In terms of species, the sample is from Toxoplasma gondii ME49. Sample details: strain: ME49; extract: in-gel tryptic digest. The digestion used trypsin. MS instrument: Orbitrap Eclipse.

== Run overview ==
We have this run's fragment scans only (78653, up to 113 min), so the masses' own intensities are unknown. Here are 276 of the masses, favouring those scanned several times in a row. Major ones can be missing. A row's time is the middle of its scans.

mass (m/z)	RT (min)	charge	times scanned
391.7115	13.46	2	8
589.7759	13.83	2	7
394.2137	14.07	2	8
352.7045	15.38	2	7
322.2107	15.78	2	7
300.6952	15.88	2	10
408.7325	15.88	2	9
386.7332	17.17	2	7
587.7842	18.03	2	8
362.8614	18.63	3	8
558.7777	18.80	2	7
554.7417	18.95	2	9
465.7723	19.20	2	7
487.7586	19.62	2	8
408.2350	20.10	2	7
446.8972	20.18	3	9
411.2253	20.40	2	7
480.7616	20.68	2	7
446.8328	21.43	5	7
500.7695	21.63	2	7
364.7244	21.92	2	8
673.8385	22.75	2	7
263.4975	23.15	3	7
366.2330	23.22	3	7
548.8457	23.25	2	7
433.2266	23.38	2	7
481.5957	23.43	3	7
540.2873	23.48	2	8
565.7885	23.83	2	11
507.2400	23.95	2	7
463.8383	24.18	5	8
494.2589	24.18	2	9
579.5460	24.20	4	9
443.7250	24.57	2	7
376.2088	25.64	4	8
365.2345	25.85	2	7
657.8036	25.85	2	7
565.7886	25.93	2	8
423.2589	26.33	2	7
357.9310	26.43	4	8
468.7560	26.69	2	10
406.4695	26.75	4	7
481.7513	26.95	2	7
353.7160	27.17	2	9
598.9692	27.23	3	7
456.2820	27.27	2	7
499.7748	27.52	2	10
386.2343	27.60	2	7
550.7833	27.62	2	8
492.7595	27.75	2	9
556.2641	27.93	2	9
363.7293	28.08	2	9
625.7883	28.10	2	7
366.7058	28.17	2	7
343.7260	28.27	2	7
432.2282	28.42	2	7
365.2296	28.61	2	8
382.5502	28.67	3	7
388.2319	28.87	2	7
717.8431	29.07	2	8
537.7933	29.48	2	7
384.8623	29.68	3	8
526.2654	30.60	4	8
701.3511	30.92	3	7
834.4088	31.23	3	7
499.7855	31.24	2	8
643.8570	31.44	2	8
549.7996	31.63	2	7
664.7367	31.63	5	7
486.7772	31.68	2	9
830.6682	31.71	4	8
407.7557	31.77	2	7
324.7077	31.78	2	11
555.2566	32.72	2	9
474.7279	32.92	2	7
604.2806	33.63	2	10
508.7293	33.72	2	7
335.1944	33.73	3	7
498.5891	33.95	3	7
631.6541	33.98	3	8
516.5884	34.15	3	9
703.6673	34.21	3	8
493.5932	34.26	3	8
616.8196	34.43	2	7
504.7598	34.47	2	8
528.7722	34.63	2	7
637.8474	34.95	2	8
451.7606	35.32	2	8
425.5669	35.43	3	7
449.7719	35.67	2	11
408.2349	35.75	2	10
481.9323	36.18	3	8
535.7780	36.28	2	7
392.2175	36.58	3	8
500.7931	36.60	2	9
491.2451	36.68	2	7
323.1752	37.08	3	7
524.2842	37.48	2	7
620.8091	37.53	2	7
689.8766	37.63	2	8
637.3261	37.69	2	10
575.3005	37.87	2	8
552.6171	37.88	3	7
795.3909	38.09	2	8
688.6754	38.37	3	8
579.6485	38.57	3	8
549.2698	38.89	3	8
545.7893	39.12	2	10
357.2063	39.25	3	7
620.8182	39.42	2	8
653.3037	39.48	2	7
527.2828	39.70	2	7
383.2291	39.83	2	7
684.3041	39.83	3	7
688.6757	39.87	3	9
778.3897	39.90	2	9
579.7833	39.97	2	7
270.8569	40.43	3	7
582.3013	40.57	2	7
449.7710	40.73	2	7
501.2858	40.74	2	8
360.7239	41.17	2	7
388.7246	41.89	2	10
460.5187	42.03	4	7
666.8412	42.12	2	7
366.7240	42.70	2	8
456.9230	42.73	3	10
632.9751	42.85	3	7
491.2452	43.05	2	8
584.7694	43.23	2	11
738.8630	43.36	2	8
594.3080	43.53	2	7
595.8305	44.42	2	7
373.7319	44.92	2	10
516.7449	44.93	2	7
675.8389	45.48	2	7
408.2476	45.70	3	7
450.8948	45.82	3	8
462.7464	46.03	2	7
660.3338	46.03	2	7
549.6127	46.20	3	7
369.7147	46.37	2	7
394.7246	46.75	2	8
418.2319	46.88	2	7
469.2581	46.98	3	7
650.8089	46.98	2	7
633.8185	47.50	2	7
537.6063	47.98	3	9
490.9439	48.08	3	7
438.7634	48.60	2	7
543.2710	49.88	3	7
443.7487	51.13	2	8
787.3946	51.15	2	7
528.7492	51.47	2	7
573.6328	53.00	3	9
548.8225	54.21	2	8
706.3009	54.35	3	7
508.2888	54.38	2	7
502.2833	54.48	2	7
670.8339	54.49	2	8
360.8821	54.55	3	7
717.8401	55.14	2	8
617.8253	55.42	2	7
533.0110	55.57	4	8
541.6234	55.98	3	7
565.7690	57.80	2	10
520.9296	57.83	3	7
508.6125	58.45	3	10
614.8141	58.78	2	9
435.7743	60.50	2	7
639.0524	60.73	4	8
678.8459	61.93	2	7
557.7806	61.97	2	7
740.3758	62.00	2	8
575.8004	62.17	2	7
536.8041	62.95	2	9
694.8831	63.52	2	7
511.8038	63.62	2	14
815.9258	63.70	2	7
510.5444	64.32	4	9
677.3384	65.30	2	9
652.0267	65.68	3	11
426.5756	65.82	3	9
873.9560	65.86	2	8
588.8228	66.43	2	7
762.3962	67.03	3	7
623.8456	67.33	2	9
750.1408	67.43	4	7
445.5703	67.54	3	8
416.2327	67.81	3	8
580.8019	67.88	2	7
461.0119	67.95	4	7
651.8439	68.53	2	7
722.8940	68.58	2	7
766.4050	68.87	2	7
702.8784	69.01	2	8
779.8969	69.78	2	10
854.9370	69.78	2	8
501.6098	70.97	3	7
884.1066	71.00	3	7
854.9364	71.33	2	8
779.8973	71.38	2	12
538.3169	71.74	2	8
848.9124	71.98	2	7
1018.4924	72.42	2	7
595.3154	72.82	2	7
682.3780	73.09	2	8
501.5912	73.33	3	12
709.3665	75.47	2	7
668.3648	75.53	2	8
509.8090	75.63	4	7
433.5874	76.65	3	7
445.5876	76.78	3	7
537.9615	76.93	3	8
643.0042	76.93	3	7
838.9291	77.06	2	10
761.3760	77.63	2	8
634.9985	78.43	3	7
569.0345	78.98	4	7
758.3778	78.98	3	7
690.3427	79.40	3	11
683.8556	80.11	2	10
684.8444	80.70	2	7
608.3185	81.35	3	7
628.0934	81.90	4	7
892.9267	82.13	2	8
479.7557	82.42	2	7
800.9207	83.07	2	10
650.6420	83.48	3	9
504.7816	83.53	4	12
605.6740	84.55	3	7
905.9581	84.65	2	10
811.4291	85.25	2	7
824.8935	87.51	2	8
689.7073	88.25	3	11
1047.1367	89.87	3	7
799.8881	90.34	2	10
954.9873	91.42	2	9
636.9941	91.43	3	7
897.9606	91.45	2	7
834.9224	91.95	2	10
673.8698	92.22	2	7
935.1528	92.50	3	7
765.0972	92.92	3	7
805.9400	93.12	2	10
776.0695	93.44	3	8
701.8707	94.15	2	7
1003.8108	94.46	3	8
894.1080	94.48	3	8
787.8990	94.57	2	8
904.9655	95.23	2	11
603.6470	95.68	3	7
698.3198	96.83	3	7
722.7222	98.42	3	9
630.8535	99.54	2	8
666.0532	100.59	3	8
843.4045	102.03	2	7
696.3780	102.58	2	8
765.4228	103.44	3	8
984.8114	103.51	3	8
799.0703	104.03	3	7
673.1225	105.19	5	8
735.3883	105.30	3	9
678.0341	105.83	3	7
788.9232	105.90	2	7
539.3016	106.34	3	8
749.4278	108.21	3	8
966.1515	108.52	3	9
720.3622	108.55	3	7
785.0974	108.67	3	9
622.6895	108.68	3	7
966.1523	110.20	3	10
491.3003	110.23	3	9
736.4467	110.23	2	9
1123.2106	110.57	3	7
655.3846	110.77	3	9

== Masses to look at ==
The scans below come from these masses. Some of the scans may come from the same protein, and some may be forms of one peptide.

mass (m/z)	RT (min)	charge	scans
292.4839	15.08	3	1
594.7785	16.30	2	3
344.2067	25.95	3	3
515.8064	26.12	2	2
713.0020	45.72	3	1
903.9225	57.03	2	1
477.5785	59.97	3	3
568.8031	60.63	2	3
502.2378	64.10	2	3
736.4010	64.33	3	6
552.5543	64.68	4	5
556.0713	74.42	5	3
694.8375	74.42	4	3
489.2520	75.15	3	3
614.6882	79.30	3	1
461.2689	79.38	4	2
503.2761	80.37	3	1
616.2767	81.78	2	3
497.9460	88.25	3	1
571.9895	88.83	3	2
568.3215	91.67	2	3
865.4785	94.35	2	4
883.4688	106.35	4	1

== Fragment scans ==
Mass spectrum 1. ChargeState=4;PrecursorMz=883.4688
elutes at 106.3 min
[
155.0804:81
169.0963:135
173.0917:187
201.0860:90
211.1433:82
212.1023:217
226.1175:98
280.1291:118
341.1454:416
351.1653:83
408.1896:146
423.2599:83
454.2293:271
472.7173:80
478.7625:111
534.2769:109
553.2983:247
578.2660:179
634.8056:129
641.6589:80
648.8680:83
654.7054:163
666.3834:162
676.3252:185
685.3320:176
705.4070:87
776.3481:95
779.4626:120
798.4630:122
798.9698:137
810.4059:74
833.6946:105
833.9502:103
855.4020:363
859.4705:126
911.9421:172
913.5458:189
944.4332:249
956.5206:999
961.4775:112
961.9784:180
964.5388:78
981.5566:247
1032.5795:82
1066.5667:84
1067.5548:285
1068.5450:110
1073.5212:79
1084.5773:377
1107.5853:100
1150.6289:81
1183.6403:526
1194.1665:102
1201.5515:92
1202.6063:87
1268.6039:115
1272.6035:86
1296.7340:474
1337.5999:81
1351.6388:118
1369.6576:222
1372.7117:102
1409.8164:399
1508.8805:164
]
Ranking:
#1 EAPAGASFFHEPNLTPNELVILVQPHEAVYLK - strong, 90%
From: Glucose-6-phosphate 1-dehydrogenase (TGME49_278830, A0A125YW58)
Annotation: int AP (169.0963), a2 (173.0917), b2 (201.0860), int PN (212.1023), int QP (226.1175), b3-H2O (280.1291), int EPN (341.1454), b4-H2O (351.1653), b5-H2O (408.1896), y3 (423.2599), int EPNL (454.2293), y8²⁺ (478.7625), y9-NH3²⁺ (534.2769), int PNELV (553.2983), y11²⁺ (648.8680), y17³⁺ (654.7054), int PNELVI (666.3834), y12²⁺ (705.4070), y7 (859.4705), y8 (956.5206), y17²⁺ (981.5566), y9-H2O (1066.5667), y9-NH3 (1067.5548), y9 (1084.5773), y10 (1183.6403), y21²⁺ (1194.1665), y11 (1296.7340), b13-H2O (1337.5999), y12 (1409.8164), y13 (1508.8805)

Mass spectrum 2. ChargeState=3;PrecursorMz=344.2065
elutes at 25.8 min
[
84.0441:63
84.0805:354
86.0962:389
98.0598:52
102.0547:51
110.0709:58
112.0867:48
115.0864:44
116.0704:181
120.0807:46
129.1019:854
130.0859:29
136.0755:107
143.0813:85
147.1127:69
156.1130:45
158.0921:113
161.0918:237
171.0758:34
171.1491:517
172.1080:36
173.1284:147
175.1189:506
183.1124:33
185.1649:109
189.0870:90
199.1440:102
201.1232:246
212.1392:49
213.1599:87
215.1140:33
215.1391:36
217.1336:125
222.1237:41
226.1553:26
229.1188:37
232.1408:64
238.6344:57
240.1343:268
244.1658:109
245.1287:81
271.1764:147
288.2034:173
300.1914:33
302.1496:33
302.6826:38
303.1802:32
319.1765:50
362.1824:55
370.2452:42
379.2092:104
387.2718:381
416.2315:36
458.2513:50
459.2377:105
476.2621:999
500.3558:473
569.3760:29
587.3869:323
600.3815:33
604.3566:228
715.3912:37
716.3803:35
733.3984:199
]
Ranking:
#1 VVVEKPFGR - very strong, 99%
From: Glucose-6-phosphate 1-dehydrogenase (TGME49_278830, A0A125YW58)
Annotation: imm(E-H2O) (84.0441), imm(K-NH3) (84.0805), imm(E) (102.0547), imm(R-NH3) (112.0867), imm(F) (120.0807), y1-NH3 (158.0921), a2 (171.1491), y1 (175.1189), b2 (199.1440), y2-NH3 (215.1140), y2 (232.1408), y4²⁺ (238.6344), int PFG (302.1496), y5²⁺ (302.6826), y3-NH3 (362.1824), y3 (379.2092), y4-H2O (458.2513), y4-NH3 (459.2377), y4 (476.2621), y5 (604.3566), y6-H2O (715.3912), y6 (733.3984)

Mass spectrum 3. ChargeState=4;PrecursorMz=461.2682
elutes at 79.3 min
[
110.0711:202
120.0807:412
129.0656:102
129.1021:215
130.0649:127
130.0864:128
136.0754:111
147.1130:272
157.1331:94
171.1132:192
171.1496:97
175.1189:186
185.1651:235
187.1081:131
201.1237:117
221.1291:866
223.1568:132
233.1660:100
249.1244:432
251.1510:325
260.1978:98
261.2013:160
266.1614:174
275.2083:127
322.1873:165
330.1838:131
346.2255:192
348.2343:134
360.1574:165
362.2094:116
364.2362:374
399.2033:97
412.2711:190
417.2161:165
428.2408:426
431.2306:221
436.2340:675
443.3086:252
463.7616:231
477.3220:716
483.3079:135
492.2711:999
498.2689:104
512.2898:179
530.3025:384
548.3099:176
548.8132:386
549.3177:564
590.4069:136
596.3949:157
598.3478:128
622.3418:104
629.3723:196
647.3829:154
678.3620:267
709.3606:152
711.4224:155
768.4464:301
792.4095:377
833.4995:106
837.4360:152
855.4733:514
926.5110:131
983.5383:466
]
Ranking:
#1 TFLSVVVLGASGDLAHKK - very strong, 99%
From: Glucose-6-phosphate 1-dehydrogenase (TGME49_278830, A0A125YW58)
Annotation: imm(H) (110.0711), imm(F) (120.0807), int GA (129.0656), y1-H2O (129.1021), y1-NH3 (130.0864), y1 (147.1130), int LG (171.1132), int SV (187.1081), int LS (201.1237), a2 (221.1291), b2 (249.1244), int HK (266.1614), y2 (275.2083), b3 (362.2094), y3 (412.2711), y8²⁺ (428.2408), b4-H2O (431.2306), y9²⁺ (463.7616), y4 (483.3079), y10²⁺ (492.2711), b5-H2O (530.3025), b5 (548.3099), y11²⁺ (548.8132), y5 (596.3949), y12²⁺ (598.3478), b6-H2O (629.3723), b6 (647.3829), y6 (711.4224), y7 (768.4464), y8 (855.4733), y9 (926.5110), y10 (983.5383)
Likely also present: HLLIINEINFR (3+, m/z 461.27): y1 (175.1189), b2 (251.1510), y2 (322.1873), b3 (364.2362), y3 (436.2340), b4 (477.3220), y4 (549.3177), b5 (590.4069), y5 (678.3620), y6 (792.4095), b7 (833.4995)

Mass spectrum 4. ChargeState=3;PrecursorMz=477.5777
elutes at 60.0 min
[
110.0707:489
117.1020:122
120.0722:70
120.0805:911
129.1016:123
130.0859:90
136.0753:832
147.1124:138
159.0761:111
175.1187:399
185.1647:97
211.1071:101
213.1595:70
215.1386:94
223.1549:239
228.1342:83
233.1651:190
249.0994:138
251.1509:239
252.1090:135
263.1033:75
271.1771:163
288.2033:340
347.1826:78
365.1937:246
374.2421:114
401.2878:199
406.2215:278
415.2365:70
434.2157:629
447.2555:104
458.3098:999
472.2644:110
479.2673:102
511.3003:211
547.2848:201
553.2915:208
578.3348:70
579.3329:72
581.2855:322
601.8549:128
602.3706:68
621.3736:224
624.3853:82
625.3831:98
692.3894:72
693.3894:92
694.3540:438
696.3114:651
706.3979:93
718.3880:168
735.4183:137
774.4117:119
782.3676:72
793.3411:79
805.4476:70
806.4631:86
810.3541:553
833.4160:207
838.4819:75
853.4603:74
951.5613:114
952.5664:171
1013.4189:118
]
Ranking:
#1 RGGYFDNYGIIR - very strong, 99%
From: Glucose-6-phosphate 1-dehydrogenase (TGME49_278830, A0A125YW58)
Annotation: imm(F) (120.0805), imm(Y) (136.0753), y1 (175.1187), int FD (263.1033), y2-NH3 (271.1771), y2 (288.2033), y3 (401.2878), a4 (406.2215), b4 (434.2157), y4 (458.3098), a5 (553.2915), b5 (581.2855), y5 (621.3736), b6 (696.3114), y6-NH3 (718.3880), y6 (735.4183), b7 (810.3541), y7-NH3 (833.4160), b9-NH3 (1013.4189)

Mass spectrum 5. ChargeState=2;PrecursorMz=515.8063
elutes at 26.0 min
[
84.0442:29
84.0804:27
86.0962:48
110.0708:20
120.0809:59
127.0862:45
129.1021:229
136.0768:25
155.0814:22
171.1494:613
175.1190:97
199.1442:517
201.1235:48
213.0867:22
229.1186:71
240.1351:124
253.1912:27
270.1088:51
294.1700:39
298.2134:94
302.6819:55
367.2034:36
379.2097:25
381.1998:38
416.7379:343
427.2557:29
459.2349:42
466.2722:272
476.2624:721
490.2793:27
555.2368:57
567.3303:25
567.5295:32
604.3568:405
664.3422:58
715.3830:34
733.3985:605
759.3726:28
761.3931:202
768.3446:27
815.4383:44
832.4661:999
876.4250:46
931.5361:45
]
The same neutral mass as scan 2, in a different charge state and at about the same time. Shared peaks include scan 2's b2, y1, y3, y4, y5, y5²⁺ and y6.
Ranking:
#1 VVVEKPFGR - very strong, 99%
From: Glucose-6-phosphate 1-dehydrogenase (TGME49_278830, A0A125YW58)
Annotation: imm(E-H2O) (84.0442), imm(K-NH3) (84.0804), imm(F) (120.0809), a2 (171.1494), y1 (175.1190), b2 (199.1442), int VE-CO (201.1235), int VE (229.1186), y5-NH3²⁺ (294.1700), b3 (298.2134), y5²⁺ (302.6819), y6²⁺ (367.2034), y3 (379.2097), y7²⁺ (416.7379), b4 (427.2557), y4-NH3 (459.2349), y8²⁺ (466.2722), y4 (476.2624), y5 (604.3568), y6-H2O (715.3830), y6 (733.3985), y7-NH3 (815.4383), y7 (832.4661), y8 (931.5361)

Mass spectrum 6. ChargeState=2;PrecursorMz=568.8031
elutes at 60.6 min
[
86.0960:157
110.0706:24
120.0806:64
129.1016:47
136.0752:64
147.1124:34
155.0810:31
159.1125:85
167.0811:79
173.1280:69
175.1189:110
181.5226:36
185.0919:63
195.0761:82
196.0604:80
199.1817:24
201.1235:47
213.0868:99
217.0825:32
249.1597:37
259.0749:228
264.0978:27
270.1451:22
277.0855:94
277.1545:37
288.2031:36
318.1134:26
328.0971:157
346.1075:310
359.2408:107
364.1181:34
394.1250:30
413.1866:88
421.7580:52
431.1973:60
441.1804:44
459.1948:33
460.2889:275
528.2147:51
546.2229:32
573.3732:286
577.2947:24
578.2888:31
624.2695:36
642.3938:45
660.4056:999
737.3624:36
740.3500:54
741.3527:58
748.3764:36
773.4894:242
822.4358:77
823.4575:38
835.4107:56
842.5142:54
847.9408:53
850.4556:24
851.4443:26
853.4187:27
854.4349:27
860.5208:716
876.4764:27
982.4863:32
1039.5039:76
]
Ranking:
#1 EM[+15.9949]SLSLTALR - very strong, 99%
From: Glucose-6-phosphate 1-dehydrogenase (TGME49_278830, A0A125YW58)
Annotation: imm(L/I) (86.0960), int SL-CO (173.1280), y1 (175.1189), int SL (201.1235), b2-CH4SO (213.0868), b2-H2O (259.0749), b2 (277.0855), y2 (288.2031), b3-H2O (346.1075), y3 (359.2408), b3 (364.1181), y8-H2O²⁺ (421.7580), b4-H2O (459.1948), y4 (460.2889), b5-H2O (546.2229), y5 (573.3732), y6-H2O (642.3938), y6 (660.4056), y7 (773.4894), y8-H2O (842.5142), y8 (860.5208)

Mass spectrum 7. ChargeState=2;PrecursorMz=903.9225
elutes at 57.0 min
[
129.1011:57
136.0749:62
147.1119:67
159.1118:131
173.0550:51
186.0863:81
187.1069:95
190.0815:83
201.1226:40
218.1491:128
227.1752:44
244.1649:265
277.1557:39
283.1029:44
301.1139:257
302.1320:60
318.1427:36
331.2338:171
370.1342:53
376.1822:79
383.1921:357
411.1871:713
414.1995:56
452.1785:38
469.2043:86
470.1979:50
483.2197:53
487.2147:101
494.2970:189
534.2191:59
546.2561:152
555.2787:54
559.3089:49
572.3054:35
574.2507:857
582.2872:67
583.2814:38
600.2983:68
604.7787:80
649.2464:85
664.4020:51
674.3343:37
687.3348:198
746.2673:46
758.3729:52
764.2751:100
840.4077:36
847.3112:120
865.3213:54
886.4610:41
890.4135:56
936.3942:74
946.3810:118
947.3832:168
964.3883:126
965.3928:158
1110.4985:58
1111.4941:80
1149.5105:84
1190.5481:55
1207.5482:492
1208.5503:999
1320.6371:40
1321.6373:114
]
Ranking:
#1 SVDGQLPGYTDDDTVPK - very strong, 99%
From: Glucose-6-phosphate 1-dehydrogenase (TGME49_278830, A0A125YW58)
Annotation: y1-H2O (129.1011), imm(Y) (136.0749), y1 (147.1119), a2 (159.1118), b2 (187.1069), y2 (244.1649), int DGQ (301.1139), b3 (302.1320), int PGY (318.1427), int DGQL (414.1995), b5-H2O (469.2043), b5 (487.2147), int PGYTD (534.2191), y5 (559.3089), a6 (572.3054), b6-H2O (582.2872), b6-NH3 (583.2814), b6 (600.2983), int PGYTDD (649.2464), y6 (674.3343), y8 (890.4135), y10 (1110.4985), y10+i (1111.4941), y11 (1207.5482), y12 (1320.6371)

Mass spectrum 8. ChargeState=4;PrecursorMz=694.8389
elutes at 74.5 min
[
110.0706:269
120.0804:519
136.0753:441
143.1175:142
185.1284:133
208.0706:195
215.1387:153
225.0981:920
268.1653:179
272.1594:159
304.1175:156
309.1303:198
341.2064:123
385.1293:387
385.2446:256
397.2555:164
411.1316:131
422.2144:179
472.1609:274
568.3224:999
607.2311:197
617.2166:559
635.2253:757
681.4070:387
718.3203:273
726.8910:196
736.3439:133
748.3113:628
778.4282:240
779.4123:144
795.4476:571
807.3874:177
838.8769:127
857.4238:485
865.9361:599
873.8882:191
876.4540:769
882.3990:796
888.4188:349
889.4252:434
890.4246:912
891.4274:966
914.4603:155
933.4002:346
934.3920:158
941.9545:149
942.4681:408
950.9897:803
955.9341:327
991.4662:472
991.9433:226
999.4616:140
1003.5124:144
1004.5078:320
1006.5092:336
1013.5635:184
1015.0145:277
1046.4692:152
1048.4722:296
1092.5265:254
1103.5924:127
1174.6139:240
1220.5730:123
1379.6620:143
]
Ranking:
#1 SHC[+57.0215]SYLQGLYDRPADFANLGNHLK - very strong, 99%
From: Glucose-6-phosphate 1-dehydrogenase (TGME49_278830, A0A125YW58)
Annotation: imm(H) (110.0706), imm(F) (120.0804), imm(Y) (136.0753), b2 (225.0981), int GNH (309.1303), y6²⁺ (341.2064), b3 (385.1293), y3 (397.2555), int C[+57.0215]SY (411.1316), int LGNH (422.2144), b4 (472.1609), y5 (568.3224), a5 (607.2311), b5-H2O (617.2166), b5 (635.2253), y6 (681.4070), y13²⁺ (726.8910), b6 (748.3113), y7-NH3 (778.4282), y7 (795.4476), y15-NH3²⁺ (857.4238), y15²⁺ (865.9361), b15-NH3²⁺ (873.8882), b15²⁺ (882.3990), b8 (933.4002), y17-NH3²⁺ (942.4681), y17²⁺ (950.9897), b16²⁺ (955.9341), y18-NH3²⁺ (1006.5092), y9 (1013.5635), y18²⁺ (1015.0145), b9 (1046.4692), b18²⁺ (1048.4722)

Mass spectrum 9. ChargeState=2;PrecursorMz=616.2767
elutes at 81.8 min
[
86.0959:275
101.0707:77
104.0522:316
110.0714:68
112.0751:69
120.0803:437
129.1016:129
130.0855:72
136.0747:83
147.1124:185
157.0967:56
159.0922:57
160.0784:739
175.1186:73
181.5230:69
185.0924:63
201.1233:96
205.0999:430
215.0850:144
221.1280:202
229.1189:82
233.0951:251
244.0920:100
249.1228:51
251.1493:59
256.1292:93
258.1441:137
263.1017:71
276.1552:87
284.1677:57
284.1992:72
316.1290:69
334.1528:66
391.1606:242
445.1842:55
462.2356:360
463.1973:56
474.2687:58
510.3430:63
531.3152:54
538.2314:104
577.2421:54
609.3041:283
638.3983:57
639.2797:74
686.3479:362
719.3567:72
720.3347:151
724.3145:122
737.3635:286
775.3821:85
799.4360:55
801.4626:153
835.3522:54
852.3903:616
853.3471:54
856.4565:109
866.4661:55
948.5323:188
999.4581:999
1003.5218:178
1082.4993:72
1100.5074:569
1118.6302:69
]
Ranking:
#1 MTFDQFWEK - very strong, 99%
From: Glucose-6-phosphate 1-dehydrogenase (TGME49_278830, A0A125YW58)
Annotation: imm(Q) (101.0707), imm(M) (104.0522), imm(F) (120.0803), y1-H2O (129.1016), y1-NH3 (130.0855), y1 (147.1124), imm(W) (159.0922), a2 (205.0999), b2-H2O (215.0850), int TF-CO (221.1280), b2 (233.0951), int DQ (244.0920), int TF (249.1228), y2-H2O (258.1441), int FD (263.1017), y2 (276.1552), int WE (316.1290), int FW (334.1528), int FDQ (391.1606), int FWE-H2O (445.1842), y3 (462.2356), int FWE (463.1973), int FDQF (538.2314), int DQFW (577.2421), y4 (609.3041), y5-H2O (719.3567), y5-NH3 (720.3347), y5 (737.3635), y6 (852.3903), y7 (999.4581), y8-H2O (1082.4993), y8 (1100.5074)

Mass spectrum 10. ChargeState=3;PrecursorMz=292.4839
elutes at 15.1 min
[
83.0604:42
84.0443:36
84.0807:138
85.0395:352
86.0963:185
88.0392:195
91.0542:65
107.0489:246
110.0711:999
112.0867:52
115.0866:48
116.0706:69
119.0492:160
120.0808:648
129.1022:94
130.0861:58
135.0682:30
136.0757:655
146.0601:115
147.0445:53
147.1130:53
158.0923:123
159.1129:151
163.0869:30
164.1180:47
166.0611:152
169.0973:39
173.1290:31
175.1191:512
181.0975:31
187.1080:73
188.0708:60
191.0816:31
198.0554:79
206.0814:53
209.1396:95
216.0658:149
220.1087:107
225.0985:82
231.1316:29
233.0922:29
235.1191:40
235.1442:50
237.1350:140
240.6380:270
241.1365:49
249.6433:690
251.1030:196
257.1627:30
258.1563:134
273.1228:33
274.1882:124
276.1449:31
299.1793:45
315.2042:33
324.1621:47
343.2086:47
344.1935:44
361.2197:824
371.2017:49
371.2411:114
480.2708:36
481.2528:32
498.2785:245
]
Ranking:
#1 DYVHSVR - very strong, 99%
From: Glucose-6-phosphate 1-dehydrogenase (TGME49_278830, A0A125YW58)
Annotation: a1 (88.0392), imm(H) (110.0711), imm(R-NH3) (112.0867), imm(Y) (136.0757), y1-NH3 (158.0923), int SV-CO (159.1129), int SV-H2O (169.0973), y1 (175.1191), int SV (187.1080), int VH-CO (209.1396), int HS (225.0985), int VH (237.1350), y4-H2O²⁺ (240.6380), y4²⁺ (249.6433), a2 (251.1030), y2-NH3 (257.1627), y2 (274.1882), y5²⁺ (299.1793), y3-H2O (343.2086), y3-NH3 (344.1935), y3 (361.2197), y4-H2O (480.2708), y4-NH3 (481.2528), y4 (498.2785)

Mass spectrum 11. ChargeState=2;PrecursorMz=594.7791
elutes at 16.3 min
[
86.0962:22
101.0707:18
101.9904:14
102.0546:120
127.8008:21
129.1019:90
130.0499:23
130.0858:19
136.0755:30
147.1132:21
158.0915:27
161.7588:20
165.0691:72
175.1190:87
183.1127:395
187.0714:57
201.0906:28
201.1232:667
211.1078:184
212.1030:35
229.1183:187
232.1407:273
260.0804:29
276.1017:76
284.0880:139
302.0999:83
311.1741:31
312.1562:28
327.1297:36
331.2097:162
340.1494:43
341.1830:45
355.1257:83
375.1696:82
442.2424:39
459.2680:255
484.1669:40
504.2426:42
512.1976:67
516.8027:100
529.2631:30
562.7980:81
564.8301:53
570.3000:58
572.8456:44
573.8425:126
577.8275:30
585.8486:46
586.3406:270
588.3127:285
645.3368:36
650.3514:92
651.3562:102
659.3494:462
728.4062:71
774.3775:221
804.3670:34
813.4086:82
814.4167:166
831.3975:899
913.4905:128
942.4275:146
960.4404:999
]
Ranking:
#1 EVEGDAEQVGR - very strong, 99%
From: Glucose-6-phosphate 1-dehydrogenase (TGME49_278830, A0A125YW58)
Annotation: imm(Q) (101.0707), a1 (102.0546), y1-NH3 (158.0915), y1 (175.1190), int EG (187.0714), a2 (201.1232), b2-H2O (211.1078), b2 (229.1183), y2 (232.1407), int EGD-H2O (284.0880), int EGD (302.0999), y3 (331.2097), b3-H2O (340.1494), y4-NH3 (442.2424), y4 (459.2680), b5-H2O (512.1976), y5-H2O (570.3000), y5 (588.3127), y6 (659.3494), y7 (774.3775), y8 (831.3975), y9-H2O (942.4275), y9 (960.4404)

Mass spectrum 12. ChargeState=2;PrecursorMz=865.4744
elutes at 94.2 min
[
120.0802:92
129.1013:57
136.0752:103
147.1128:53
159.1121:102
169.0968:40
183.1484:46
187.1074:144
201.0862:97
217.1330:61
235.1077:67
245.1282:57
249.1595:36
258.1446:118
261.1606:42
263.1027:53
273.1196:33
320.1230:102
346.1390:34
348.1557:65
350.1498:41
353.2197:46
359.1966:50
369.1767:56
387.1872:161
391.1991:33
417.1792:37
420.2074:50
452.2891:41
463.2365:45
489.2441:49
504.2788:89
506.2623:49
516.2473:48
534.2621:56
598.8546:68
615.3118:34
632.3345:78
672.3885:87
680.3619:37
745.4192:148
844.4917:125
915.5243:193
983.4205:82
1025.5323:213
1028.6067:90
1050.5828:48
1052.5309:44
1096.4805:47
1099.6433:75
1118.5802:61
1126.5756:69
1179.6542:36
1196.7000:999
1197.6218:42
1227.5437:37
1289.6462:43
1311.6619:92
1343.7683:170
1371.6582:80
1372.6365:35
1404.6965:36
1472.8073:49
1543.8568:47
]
Ranking:
#1 SVAEFPALAVLQSGNVK - very strong, 99%
From: Glucose-6-phosphate 1-dehydrogenase (TGME49_278830, A0A125YW58)
Annotation: imm(F) (120.0802), y1-H2O (129.1013), y1 (147.1128), a2 (159.1121), b2-H2O (169.0968), b2 (187.1074), int AE (201.0862), int FP-CO (217.1330), int FP (245.1282), b3 (258.1446), int QSG (273.1196), int AEF (348.1557), int PALA (353.2197), b4-H2O (369.1767), b4 (387.1872), int PALAV (452.2891), y5 (504.2788), a5 (506.2623), b5-H2O (516.2473), b5 (534.2621), y12²⁺ (598.8546), y6-NH3 (615.3118), y6 (632.3345), y13²⁺ (672.3885), y7 (745.4192), y8 (844.4917), y9 (915.5243), y10 (1028.6067), y11 (1099.6433), y12 (1196.7000), y13 (1343.7683), y14 (1472.8073), y15 (1543.8568)

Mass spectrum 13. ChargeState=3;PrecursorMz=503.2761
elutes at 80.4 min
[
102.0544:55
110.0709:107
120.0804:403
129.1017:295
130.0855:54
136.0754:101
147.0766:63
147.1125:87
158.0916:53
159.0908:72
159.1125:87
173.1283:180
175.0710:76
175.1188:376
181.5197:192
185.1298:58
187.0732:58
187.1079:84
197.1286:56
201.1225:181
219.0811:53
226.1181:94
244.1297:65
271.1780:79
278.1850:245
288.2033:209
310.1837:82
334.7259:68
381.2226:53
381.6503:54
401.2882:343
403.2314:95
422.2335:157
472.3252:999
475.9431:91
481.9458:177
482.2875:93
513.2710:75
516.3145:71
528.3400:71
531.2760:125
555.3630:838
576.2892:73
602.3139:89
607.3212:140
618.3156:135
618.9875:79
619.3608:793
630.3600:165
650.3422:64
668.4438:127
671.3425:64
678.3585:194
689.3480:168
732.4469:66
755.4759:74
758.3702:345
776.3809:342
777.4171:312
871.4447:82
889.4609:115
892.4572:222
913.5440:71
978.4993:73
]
Ranking:
#1 SSDKLSASLM[+15.9949]ALLR - very strong, 99%
From: Glucose-6-phosphate 1-dehydrogenase (TGME49_278830, A0A125YW58)
Annotation: a2 (147.0766), y1-NH3 (158.0916), int LS-CO (173.1283), b2 (175.0710), y1 (175.1188), int AL (185.1298), int LS (201.1225), int M[+15.9949]A (219.0811), int DK (244.1297), y2-NH3 (271.1780), y5-CH4SO²⁺ (278.1850), y2 (288.2033), y5²⁺ (310.1837), y3 (401.2882), y4 (472.3252), precursor-CH4SO³⁺ (481.9458), b5-H2O (513.2710), b5 (531.2760), y5-CH4SO (555.3630), b6 (618.3156), y5 (619.3608), y6-CH4SO (668.4438), b7-H2O (671.3425), b7 (689.3480), y6 (732.4469), y7-CH4SO (755.4759), b8-H2O (758.3702), b8 (776.3809), b9 (889.4609), y9-CH4SO (913.5440)

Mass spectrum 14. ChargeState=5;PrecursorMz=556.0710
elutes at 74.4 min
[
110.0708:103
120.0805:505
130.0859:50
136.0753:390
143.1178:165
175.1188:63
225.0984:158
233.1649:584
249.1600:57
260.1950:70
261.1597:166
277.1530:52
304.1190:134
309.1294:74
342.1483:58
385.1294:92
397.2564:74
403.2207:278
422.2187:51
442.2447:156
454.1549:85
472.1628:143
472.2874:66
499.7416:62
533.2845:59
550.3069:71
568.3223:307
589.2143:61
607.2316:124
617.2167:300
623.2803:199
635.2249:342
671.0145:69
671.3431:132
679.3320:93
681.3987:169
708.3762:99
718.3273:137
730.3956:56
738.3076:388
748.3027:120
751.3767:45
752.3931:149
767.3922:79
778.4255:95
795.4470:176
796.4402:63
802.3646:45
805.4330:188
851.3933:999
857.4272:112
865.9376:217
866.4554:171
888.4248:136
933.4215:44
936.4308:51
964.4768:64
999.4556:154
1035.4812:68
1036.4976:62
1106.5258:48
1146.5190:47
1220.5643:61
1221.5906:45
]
The same neutral mass as scan 8, in a different charge state and at about the same time. The peaks in common include that scan's b4, b5, b6, y3, y5, y6, y7 and y15²⁺.
Ranking:
#1 SHC[+57.0215]SYLQGLYDRPADFANLGNHLK - strong, 90%
From: Glucose-6-phosphate 1-dehydrogenase (TGME49_278830, A0A125YW58)
Annotation: imm(H) (110.0708), imm(F) (120.0805), y1-NH3 (130.0859), imm(Y) (136.0753), b2 (225.0984), y2 (260.1950), int GNH (309.1294), b3 (385.1294), y3 (397.2564), b4-H2O (454.1549), b4 (472.1628), y5 (568.3223), a5 (607.2316), b5-H2O (617.2167), b5 (635.2249), y6 (681.3987), b6 (748.3027), y7-NH3 (778.4255), y7 (795.4470), y15-NH3²⁺ (857.4272), y15²⁺ (865.9376)

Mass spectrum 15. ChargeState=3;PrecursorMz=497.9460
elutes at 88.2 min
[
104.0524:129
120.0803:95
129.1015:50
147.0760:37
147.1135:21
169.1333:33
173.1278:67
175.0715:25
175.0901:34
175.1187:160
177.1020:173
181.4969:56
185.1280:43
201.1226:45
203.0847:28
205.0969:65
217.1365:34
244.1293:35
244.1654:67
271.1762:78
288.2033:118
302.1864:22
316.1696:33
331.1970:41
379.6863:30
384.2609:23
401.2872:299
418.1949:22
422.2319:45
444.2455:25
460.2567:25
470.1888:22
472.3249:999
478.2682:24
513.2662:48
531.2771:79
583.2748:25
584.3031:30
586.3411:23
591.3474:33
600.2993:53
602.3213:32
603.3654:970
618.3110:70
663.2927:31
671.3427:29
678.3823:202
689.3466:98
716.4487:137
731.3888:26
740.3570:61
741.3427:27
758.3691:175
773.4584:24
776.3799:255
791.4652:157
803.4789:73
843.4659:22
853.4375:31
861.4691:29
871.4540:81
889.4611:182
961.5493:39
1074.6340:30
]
Against scan 13, this peptide measures about 15.99 Da lighter. Recurring here: scan 13's b6, b7, b8, b9, y1, y2, y3 and y4. Moved by the same mass, divided by the ion's charge: scan 13's y5 to 603.3654, y5²⁺ to 302.1864, y6 to 716.4487.
Ranking:
#1 SSDKLSASLMALLR - very strong, 99%
From: Glucose-6-phosphate 1-dehydrogenase (TGME49_278830, A0A125YW58)
Annotation: imm(M) (104.0524), a2 (147.0760), int LS-CO (173.1278), b2 (175.0715), int MA-CO (175.0901), y1 (175.1187), int AL (185.1280), int LS (201.1226), int MA (203.0847), int DK (244.1293), y2-NH3 (271.1762), y2 (288.2033), y5²⁺ (302.1864), int LMA (316.1696), b8-H2O²⁺ (379.6863), y3-NH3 (384.2609), y3 (401.2872), b4 (418.1949), int SDKL (444.2455), y4 (472.3249), b5-H2O (513.2662), b5 (531.2771), y5-NH3 (586.3411), b6-H2O (600.2993), y5 (603.3654), b6 (618.3110), b7-H2O (671.3427), b7 (689.3466), y6 (716.4487), b8-H2O (758.3691), b8 (776.3799), y7 (803.4789), a9 (861.4691), b9-H2O (871.4540), b9 (889.4611), y9 (961.5493), y10 (1074.6340)
Likely also present: GFLSLFSPK (2+, m/z 498.28): y1 (147.1135), b2 (205.0969), y2 (244.1654), y3 (331.1970), y4 (478.2682), y5 (591.3474), y6 (678.3823), y7 (791.4652)

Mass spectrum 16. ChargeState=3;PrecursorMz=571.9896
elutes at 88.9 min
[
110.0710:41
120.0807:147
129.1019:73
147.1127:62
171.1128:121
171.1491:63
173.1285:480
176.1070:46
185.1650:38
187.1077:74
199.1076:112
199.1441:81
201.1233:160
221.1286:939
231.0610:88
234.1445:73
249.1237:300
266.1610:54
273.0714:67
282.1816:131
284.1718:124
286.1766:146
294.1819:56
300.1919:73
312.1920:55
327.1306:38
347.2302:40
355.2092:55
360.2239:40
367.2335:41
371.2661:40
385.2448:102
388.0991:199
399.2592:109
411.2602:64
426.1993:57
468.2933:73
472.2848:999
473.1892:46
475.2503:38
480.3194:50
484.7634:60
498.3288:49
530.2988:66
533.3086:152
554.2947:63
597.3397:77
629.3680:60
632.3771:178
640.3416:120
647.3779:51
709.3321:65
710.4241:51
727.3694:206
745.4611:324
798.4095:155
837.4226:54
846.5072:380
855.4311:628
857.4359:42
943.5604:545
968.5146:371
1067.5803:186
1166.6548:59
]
Relative to scan 3, the neutral mass is about 128.10 Da lighter. Shared peaks include that scan's b2, b6 and y1. Moved by the same mass: scan 3's y3 to 284.1718 (y2 here), y4 to 355.2092 (y3 here), y5 to 468.2933 (y4 here), y7 to 640.3416 (y6 here), y8 to 727.3694 (y7 here).
Ranking:
#1 TFLSVVVLGASGDLAHK - very strong, 99%
From: Glucose-6-phosphate 1-dehydrogenase (TGME49_278830, A0A125YW58)
Annotation: imm(H) (110.0710), imm(F) (120.0807), y1-H2O (129.1019), y1 (147.1127), a2 (221.1286), b2 (249.1237), y2-H2O (266.1610), int LSV-H2O (282.1816), y2 (284.1718), int SVV (286.1766), int LSV (300.1919), y3 (355.2092), int SVVV (385.2448), int LSVV (399.2592), y4 (468.2933), y10²⁺ (484.7634), b5-H2O (530.2988), b6-H2O (629.3680), y6 (640.3416), b6 (647.3779), y7 (727.3694), y8 (798.4095), y9-H2O (837.4226), y9 (855.4311), y10 (968.5146), y11 (1067.5803), y12 (1166.6548)
Likely also present: SLPTLVWLSK (2+, m/z 572.34): b2 (201.1233), y2 (234.1445), y3 (347.2302), y4 (533.3086), y5 (632.3771), y6 (745.4611), y7 (846.5072), y8 (943.5604)

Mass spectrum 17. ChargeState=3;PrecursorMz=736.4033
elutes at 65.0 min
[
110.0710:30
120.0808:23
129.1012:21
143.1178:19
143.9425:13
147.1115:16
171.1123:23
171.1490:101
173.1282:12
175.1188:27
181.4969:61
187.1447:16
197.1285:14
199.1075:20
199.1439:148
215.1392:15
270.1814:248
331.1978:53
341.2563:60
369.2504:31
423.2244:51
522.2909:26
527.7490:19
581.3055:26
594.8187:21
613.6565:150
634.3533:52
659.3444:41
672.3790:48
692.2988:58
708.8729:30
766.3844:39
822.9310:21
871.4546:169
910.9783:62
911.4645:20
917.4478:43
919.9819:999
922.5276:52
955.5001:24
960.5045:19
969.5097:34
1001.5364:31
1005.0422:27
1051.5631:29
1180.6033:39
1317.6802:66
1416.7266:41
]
Ranking:
#1 VVAVPPLDVHEEHLQQQLR - very strong, 99%
From: Glucose-6-phosphate 1-dehydrogenase (TGME49_278830, A0A125YW58)
Annotation: imm(H) (110.0710), int VA-CO (143.1178), int VA (171.1123), a2 (171.1490), y1 (175.1188), int VP (197.1285), b2 (199.1439), b3 (270.1814), a4 (341.2563), b4 (369.2504), int PPLD (423.2244), int PPLDV (522.2909), y10²⁺ (659.3444), y5 (672.3790), y11²⁺ (708.8729), y12²⁺ (766.3844), y13²⁺ (822.9310), y14²⁺ (871.4546), y15-H2O²⁺ (910.9783), y15-NH3²⁺ (911.4645), y15²⁺ (919.9819), y7 (922.5276), b17²⁺ (960.5045), y16²⁺ (969.5097), y17²⁺ (1005.0422), y8 (1051.5631), y9 (1180.6033), y10 (1317.6802), y11 (1416.7266)

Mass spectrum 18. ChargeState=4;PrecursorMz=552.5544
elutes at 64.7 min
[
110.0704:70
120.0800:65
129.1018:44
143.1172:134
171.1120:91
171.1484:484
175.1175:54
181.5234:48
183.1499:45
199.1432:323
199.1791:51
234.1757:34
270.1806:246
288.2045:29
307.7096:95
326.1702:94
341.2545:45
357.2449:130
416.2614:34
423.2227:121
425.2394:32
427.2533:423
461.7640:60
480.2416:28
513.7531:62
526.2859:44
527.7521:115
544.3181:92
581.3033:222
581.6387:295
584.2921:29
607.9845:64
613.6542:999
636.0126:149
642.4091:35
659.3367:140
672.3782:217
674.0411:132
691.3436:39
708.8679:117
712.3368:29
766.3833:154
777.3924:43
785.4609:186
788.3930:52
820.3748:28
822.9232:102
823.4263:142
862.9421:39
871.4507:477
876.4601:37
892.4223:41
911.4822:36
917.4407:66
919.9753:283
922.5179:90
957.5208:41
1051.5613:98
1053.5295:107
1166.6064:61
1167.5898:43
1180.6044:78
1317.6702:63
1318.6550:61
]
The same neutral mass as scan 17, in a different charge state and at about the same time. Recurring here: that scan's y9, y10, y10²⁺, y11²⁺, y12²⁺, y13²⁺, y14²⁺ and y15²⁺.
Ranking:
#1 VVAVPPLDVHEEHLQQQLR - very strong, 99%
From: Glucose-6-phosphate 1-dehydrogenase (TGME49_278830, A0A125YW58)
Annotation: imm(H) (110.0704), int VA-CO (143.1172), int VA (171.1120), a2 (171.1484), y1 (175.1175), b2 (199.1432), b3 (270.1806), y2 (288.2045), int PLD (326.1702), y3 (416.2614), int PPLD (423.2227), int PLDV (425.2394), y7²⁺ (461.7640), y8²⁺ (526.2859), y4 (544.3181), y14³⁺ (581.3033), y14³⁺+i (581.6387), y15³⁺ (613.6542), y10²⁺ (659.3367), y5 (672.3782), int PLDVHE (691.3436), y11²⁺ (708.8679), y12²⁺ (766.3833), y6 (785.4609), y13²⁺ (822.9232), y13²⁺+i (823.4263), y14-NH3²⁺ (862.9421), y14²⁺ (871.4507), y15²⁺ (919.9753), y7 (922.5179), y8 (1051.5613), y9 (1180.6044), y10 (1317.6702)

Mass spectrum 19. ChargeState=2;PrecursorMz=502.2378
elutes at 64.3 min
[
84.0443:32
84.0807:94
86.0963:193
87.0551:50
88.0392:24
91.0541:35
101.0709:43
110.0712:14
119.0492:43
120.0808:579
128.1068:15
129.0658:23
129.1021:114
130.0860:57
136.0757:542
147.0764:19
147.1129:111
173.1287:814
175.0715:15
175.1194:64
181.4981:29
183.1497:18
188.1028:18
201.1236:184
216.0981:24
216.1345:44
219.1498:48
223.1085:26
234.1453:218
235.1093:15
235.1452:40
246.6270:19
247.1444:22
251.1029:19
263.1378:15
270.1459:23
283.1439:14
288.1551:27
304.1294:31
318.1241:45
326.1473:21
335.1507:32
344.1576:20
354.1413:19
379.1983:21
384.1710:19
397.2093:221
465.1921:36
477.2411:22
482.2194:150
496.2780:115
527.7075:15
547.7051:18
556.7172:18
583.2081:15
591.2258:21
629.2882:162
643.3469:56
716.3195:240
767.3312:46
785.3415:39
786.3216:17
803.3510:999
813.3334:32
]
Ranking:
#1 SLSSFFC[+57.0215]R - very strong, 99%
From: Glucose-6-phosphate 1-dehydrogenase (TGME49_278830, A0A125YW58)
Annotation: imm(L/I) (86.0963), imm(F) (120.0808), int SS-CO (147.0764), a2 (173.1287), int SS (175.0715), y1 (175.1194), b2 (201.1236), int SF (235.1093), b3-H2O (270.1459), b3 (288.1551), y2-NH3 (318.1241), y2 (335.1507), y3-NH3 (465.1921), y3 (482.2194), y4 (629.2882), y5 (716.3195), y6-H2O (785.3415), y6-NH3 (786.3216), y6 (803.3510)

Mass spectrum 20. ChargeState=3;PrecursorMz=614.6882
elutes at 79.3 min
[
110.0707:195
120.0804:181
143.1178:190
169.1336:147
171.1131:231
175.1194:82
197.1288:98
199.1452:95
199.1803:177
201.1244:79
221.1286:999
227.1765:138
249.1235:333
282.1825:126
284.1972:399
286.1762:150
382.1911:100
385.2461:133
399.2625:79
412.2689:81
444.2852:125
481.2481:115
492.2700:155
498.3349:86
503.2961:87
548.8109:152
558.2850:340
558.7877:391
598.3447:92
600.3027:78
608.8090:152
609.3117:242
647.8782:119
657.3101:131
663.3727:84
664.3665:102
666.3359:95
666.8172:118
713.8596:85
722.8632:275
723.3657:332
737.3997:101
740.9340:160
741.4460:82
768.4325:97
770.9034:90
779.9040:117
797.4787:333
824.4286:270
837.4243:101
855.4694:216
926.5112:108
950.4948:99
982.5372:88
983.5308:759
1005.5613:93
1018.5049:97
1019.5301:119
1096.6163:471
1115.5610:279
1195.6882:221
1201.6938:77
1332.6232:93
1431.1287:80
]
The same neutral mass as scan 3, at another charge and at about the same time. Recurring here: that scan's y3, y7, y8, y9, y10, y10²⁺, y11²⁺ and y12²⁺.
Ranking:
#1 TFLSVVVLGASGDLAHKK - very strong, 99%
From: Glucose-6-phosphate 1-dehydrogenase (TGME49_278830, A0A125YW58)
Annotation: imm(H) (110.0707), imm(F) (120.0804), int LG-CO (143.1178), int LG (171.1131), int VV (199.1452), int LS (201.1244), a2 (221.1286), b2 (249.1235), int SVV (286.1762), int SVVV (385.2461), int LSVV (399.2625), y3 (412.2689), y10²⁺ (492.2700), y11²⁺ (548.8109), y12²⁺ (598.3447), y13²⁺ (647.8782), y15²⁺ (740.9340), y7 (768.4325), y16²⁺ (797.4787), y8 (855.4694), y9 (926.5112), y10 (983.5308), y11 (1096.6163), y12 (1195.6882)

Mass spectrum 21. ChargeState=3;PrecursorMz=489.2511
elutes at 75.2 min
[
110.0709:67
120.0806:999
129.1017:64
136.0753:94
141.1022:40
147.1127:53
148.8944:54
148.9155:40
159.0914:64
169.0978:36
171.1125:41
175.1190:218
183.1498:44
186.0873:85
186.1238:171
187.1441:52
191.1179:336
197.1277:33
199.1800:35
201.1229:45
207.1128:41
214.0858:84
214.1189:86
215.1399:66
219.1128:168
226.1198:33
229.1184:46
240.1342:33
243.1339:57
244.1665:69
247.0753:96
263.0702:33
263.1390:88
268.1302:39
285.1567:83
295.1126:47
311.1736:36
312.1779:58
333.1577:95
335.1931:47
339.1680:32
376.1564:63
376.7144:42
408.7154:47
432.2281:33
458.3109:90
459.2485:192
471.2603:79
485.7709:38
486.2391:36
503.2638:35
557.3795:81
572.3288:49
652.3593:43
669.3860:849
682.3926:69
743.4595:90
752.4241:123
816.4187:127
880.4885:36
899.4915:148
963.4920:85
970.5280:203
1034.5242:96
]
Ranking:
#1 FANVAFM[+15.9949]PLFHR - very strong, 99%
From: Glucose-6-phosphate 1-dehydrogenase (TGME49_278830, A0A125YW58)
Annotation: imm(H) (110.0709), imm(F) (120.0806), int VA (171.1125), y1 (175.1190), int AN (186.0873), int NV-CO (186.1238), a2 (191.1179), int NV (214.1189), b2 (219.1128), int ANV (285.1567), int FM[+15.9949] (295.1126), y2 (312.1779), b3 (333.1577), y5²⁺ (335.1931), y6-CH4SO²⁺ (376.7144), y6²⁺ (408.7154), b4 (432.2281), y3 (459.2485), b5-NH3 (486.2391), b5 (503.2638), y4 (572.3288), y5-NH3 (652.3593), y5 (669.3860), y6-CH4SO (752.4241), y6 (816.4187), y7-CH4SO (899.4915), y7 (963.4920), y8-CH4SO (970.5280), y8 (1034.5242)

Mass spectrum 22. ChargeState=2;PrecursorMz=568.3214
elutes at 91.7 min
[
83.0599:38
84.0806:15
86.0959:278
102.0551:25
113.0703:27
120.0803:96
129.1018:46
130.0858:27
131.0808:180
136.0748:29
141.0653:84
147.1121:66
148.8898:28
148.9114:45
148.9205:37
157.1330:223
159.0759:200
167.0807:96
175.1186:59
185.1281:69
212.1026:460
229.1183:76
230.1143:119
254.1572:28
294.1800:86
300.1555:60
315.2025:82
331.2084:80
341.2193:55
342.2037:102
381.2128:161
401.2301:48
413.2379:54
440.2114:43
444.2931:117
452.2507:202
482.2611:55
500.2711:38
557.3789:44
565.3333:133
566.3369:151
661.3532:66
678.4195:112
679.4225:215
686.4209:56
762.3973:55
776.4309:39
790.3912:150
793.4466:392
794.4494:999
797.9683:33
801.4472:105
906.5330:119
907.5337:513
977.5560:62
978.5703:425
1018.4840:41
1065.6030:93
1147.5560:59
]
Ranking:
#1 ASAIDLLASFK - very strong, 99%
From: Glucose-6-phosphate 1-dehydrogenase (TGME49_278830, A0A125YW58)
Annotation: imm(K-NH3) (84.0806), imm(L/I) (86.0959), imm(F) (120.0803), y1-H2O (129.1018), y1-NH3 (130.0858), a2 (131.0808), b2-H2O (141.0653), y1 (147.1121), b2 (159.0759), b3-H2O (212.1026), b3 (230.1143), y2 (294.1800), int AID (300.1555), int IDL (342.2037), y3 (381.2128), int AIDL (413.2379), b5-H2O (440.2114), y4 (452.2507), y5 (565.3333), y6 (678.4195), y7-NH3 (776.4309), y7 (793.4466), y8 (906.5330), y9 (977.5560)

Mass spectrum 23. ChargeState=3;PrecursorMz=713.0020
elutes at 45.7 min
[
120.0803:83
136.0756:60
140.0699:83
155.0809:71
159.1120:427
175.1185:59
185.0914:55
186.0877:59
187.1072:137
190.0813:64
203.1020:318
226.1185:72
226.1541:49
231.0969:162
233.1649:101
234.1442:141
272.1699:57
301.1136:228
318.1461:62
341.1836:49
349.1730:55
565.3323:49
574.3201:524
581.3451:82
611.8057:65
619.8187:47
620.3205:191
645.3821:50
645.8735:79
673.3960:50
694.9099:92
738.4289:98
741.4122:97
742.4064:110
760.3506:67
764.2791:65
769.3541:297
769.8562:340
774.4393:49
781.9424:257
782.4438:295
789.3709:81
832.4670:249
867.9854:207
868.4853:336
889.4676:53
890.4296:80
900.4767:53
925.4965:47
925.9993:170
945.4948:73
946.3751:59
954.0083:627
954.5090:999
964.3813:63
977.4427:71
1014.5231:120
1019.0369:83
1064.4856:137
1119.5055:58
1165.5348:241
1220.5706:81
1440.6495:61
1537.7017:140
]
Compared with scan 7, this peptide measures about 330.15 Da heavier. Recurring here: scan 7's b2. Shifted by that mass: scan 7's y2 to 574.3201 (y5 here), y5 to 889.4676 (y8 here), y8 to 1220.5706 (y11 here), y10 to 1440.6495 (y13 here), y11 to 1537.7017 (y14 here).
Ranking:
#1 SVDGQLPGYTDDDTVPKDSK - very strong, 99%
From: Glucose-6-phosphate 1-dehydrogenase (TGME49_278830, A0A125YW58)
Annotation: imm(Y) (136.0756), a2 (159.1120), b2 (187.1072), y2 (234.1442), int DGQ (301.1136), int PGY (318.1461), int PKD (341.1836), y3 (349.1730), y5 (574.3201), y6 (673.3960), y14-H2O²⁺ (760.3506), y14²⁺ (769.3541), y14²⁺+i (769.8562), y7 (774.4393), y8 (889.4676), y10 (1119.5055), y11 (1220.5706), y13 (1440.6495), y14 (1537.7017)

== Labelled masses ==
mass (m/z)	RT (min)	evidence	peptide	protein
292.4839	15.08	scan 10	DYVHSVR	Glucose-6-phosphate 1-dehydrogenase (A0A125YW58)
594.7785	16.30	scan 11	EVEGDAEQVGR	Glucose-6-phosphate 1-dehydrogenase (A0A125YW58)
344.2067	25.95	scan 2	VVVEKPFGR	Glucose-6-phosphate 1-dehydrogenase (A0A125YW58)
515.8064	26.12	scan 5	VVVEKPFGR	Glucose-6-phosphate 1-dehydrogenase (A0A125YW58)
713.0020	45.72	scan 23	SVDGQLPGYTDDDTVPKDSK	Glucose-6-phosphate 1-dehydrogenase (A0A125YW58)
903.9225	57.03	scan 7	SVDGQLPGYTDDDTVPK	Glucose-6-phosphate 1-dehydrogenase (A0A125YW58)
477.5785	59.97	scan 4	RGGYFDNYGIIR	Glucose-6-phosphate 1-dehydrogenase (A0A125YW58)
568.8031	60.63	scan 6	EM[+15.9949]SLSLTALR	Glucose-6-phosphate 1-dehydrogenase (A0A125YW58)
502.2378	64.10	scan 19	SLSSFFC[+57.0215]R	Glucose-6-phosphate 1-dehydrogenase (A0A125YW58)
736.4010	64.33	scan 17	VVAVPPLDVHEEHLQQQLR	Glucose-6-phosphate 1-dehydrogenase (A0A125YW58)
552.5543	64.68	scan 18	VVAVPPLDVHEEHLQQQLR	Glucose-6-phosphate 1-dehydrogenase (A0A125YW58)
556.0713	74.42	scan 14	SHC[+57.0215]SYLQGLYDRPADFANLGNHLK	Glucose-6-phosphate 1-dehydrogenase (A0A125YW58)
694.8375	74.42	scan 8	SHC[+57.0215]SYLQGLYDRPADFANLGNHLK	Glucose-6-phosphate 1-dehydrogenase (A0A125YW58)
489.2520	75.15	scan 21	FANVAFM[+15.9949]PLFHR	Glucose-6-phosphate 1-dehydrogenase (A0A125YW58)
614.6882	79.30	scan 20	TFLSVVVLGASGDLAHKK	Glucose-6-phosphate 1-dehydrogenase (A0A125YW58)
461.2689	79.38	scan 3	TFLSVVVLGASGDLAHKK	Glucose-6-phosphate 1-dehydrogenase (A0A125YW58)
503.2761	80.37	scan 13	SSDKLSASLM[+15.9949]ALLR	Glucose-6-phosphate 1-dehydrogenase (A0A125YW58)
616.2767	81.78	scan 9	MTFDQFWEK	Glucose-6-phosphate 1-dehydrogenase (A0A125YW58)
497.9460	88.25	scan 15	SSDKLSASLMALLR	Glucose-6-phosphate 1-dehydrogenase (A0A125YW58)
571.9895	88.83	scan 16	TFLSVVVLGASGDLAHK	Glucose-6-phosphate 1-dehydrogenase (A0A125YW58)
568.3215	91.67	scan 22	ASAIDLLASFK	Glucose-6-phosphate 1-dehydrogenase (A0A125YW58)
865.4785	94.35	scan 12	SVAEFPALAVLQSGNVK	Glucose-6-phosphate 1-dehydrogenase (A0A125YW58)
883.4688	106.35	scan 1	EAPAGASFFHEPNLTPNELVILVQPHEAVYLK	Glucose-6-phosphate 1-dehydrogenase (A0A125YW58)

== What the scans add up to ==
- Scans 1, 2, 3, 4, 5, 6, 7, 8, 9, 10, 11, 12, 13, 14, 15, 16, 17, 18, 19, 20, 21, 22 and 23: 18 peptides of Glucose-6-phosphate 1-dehydrogenase (TGME49_278830, A0A125YW58). These scans cover residues 338-373, 377-394, 422-430, 437-444, 446-491, 522-530, 534-547, 561-589, 601-612, 666-685 and 727-758 of its 878 residues.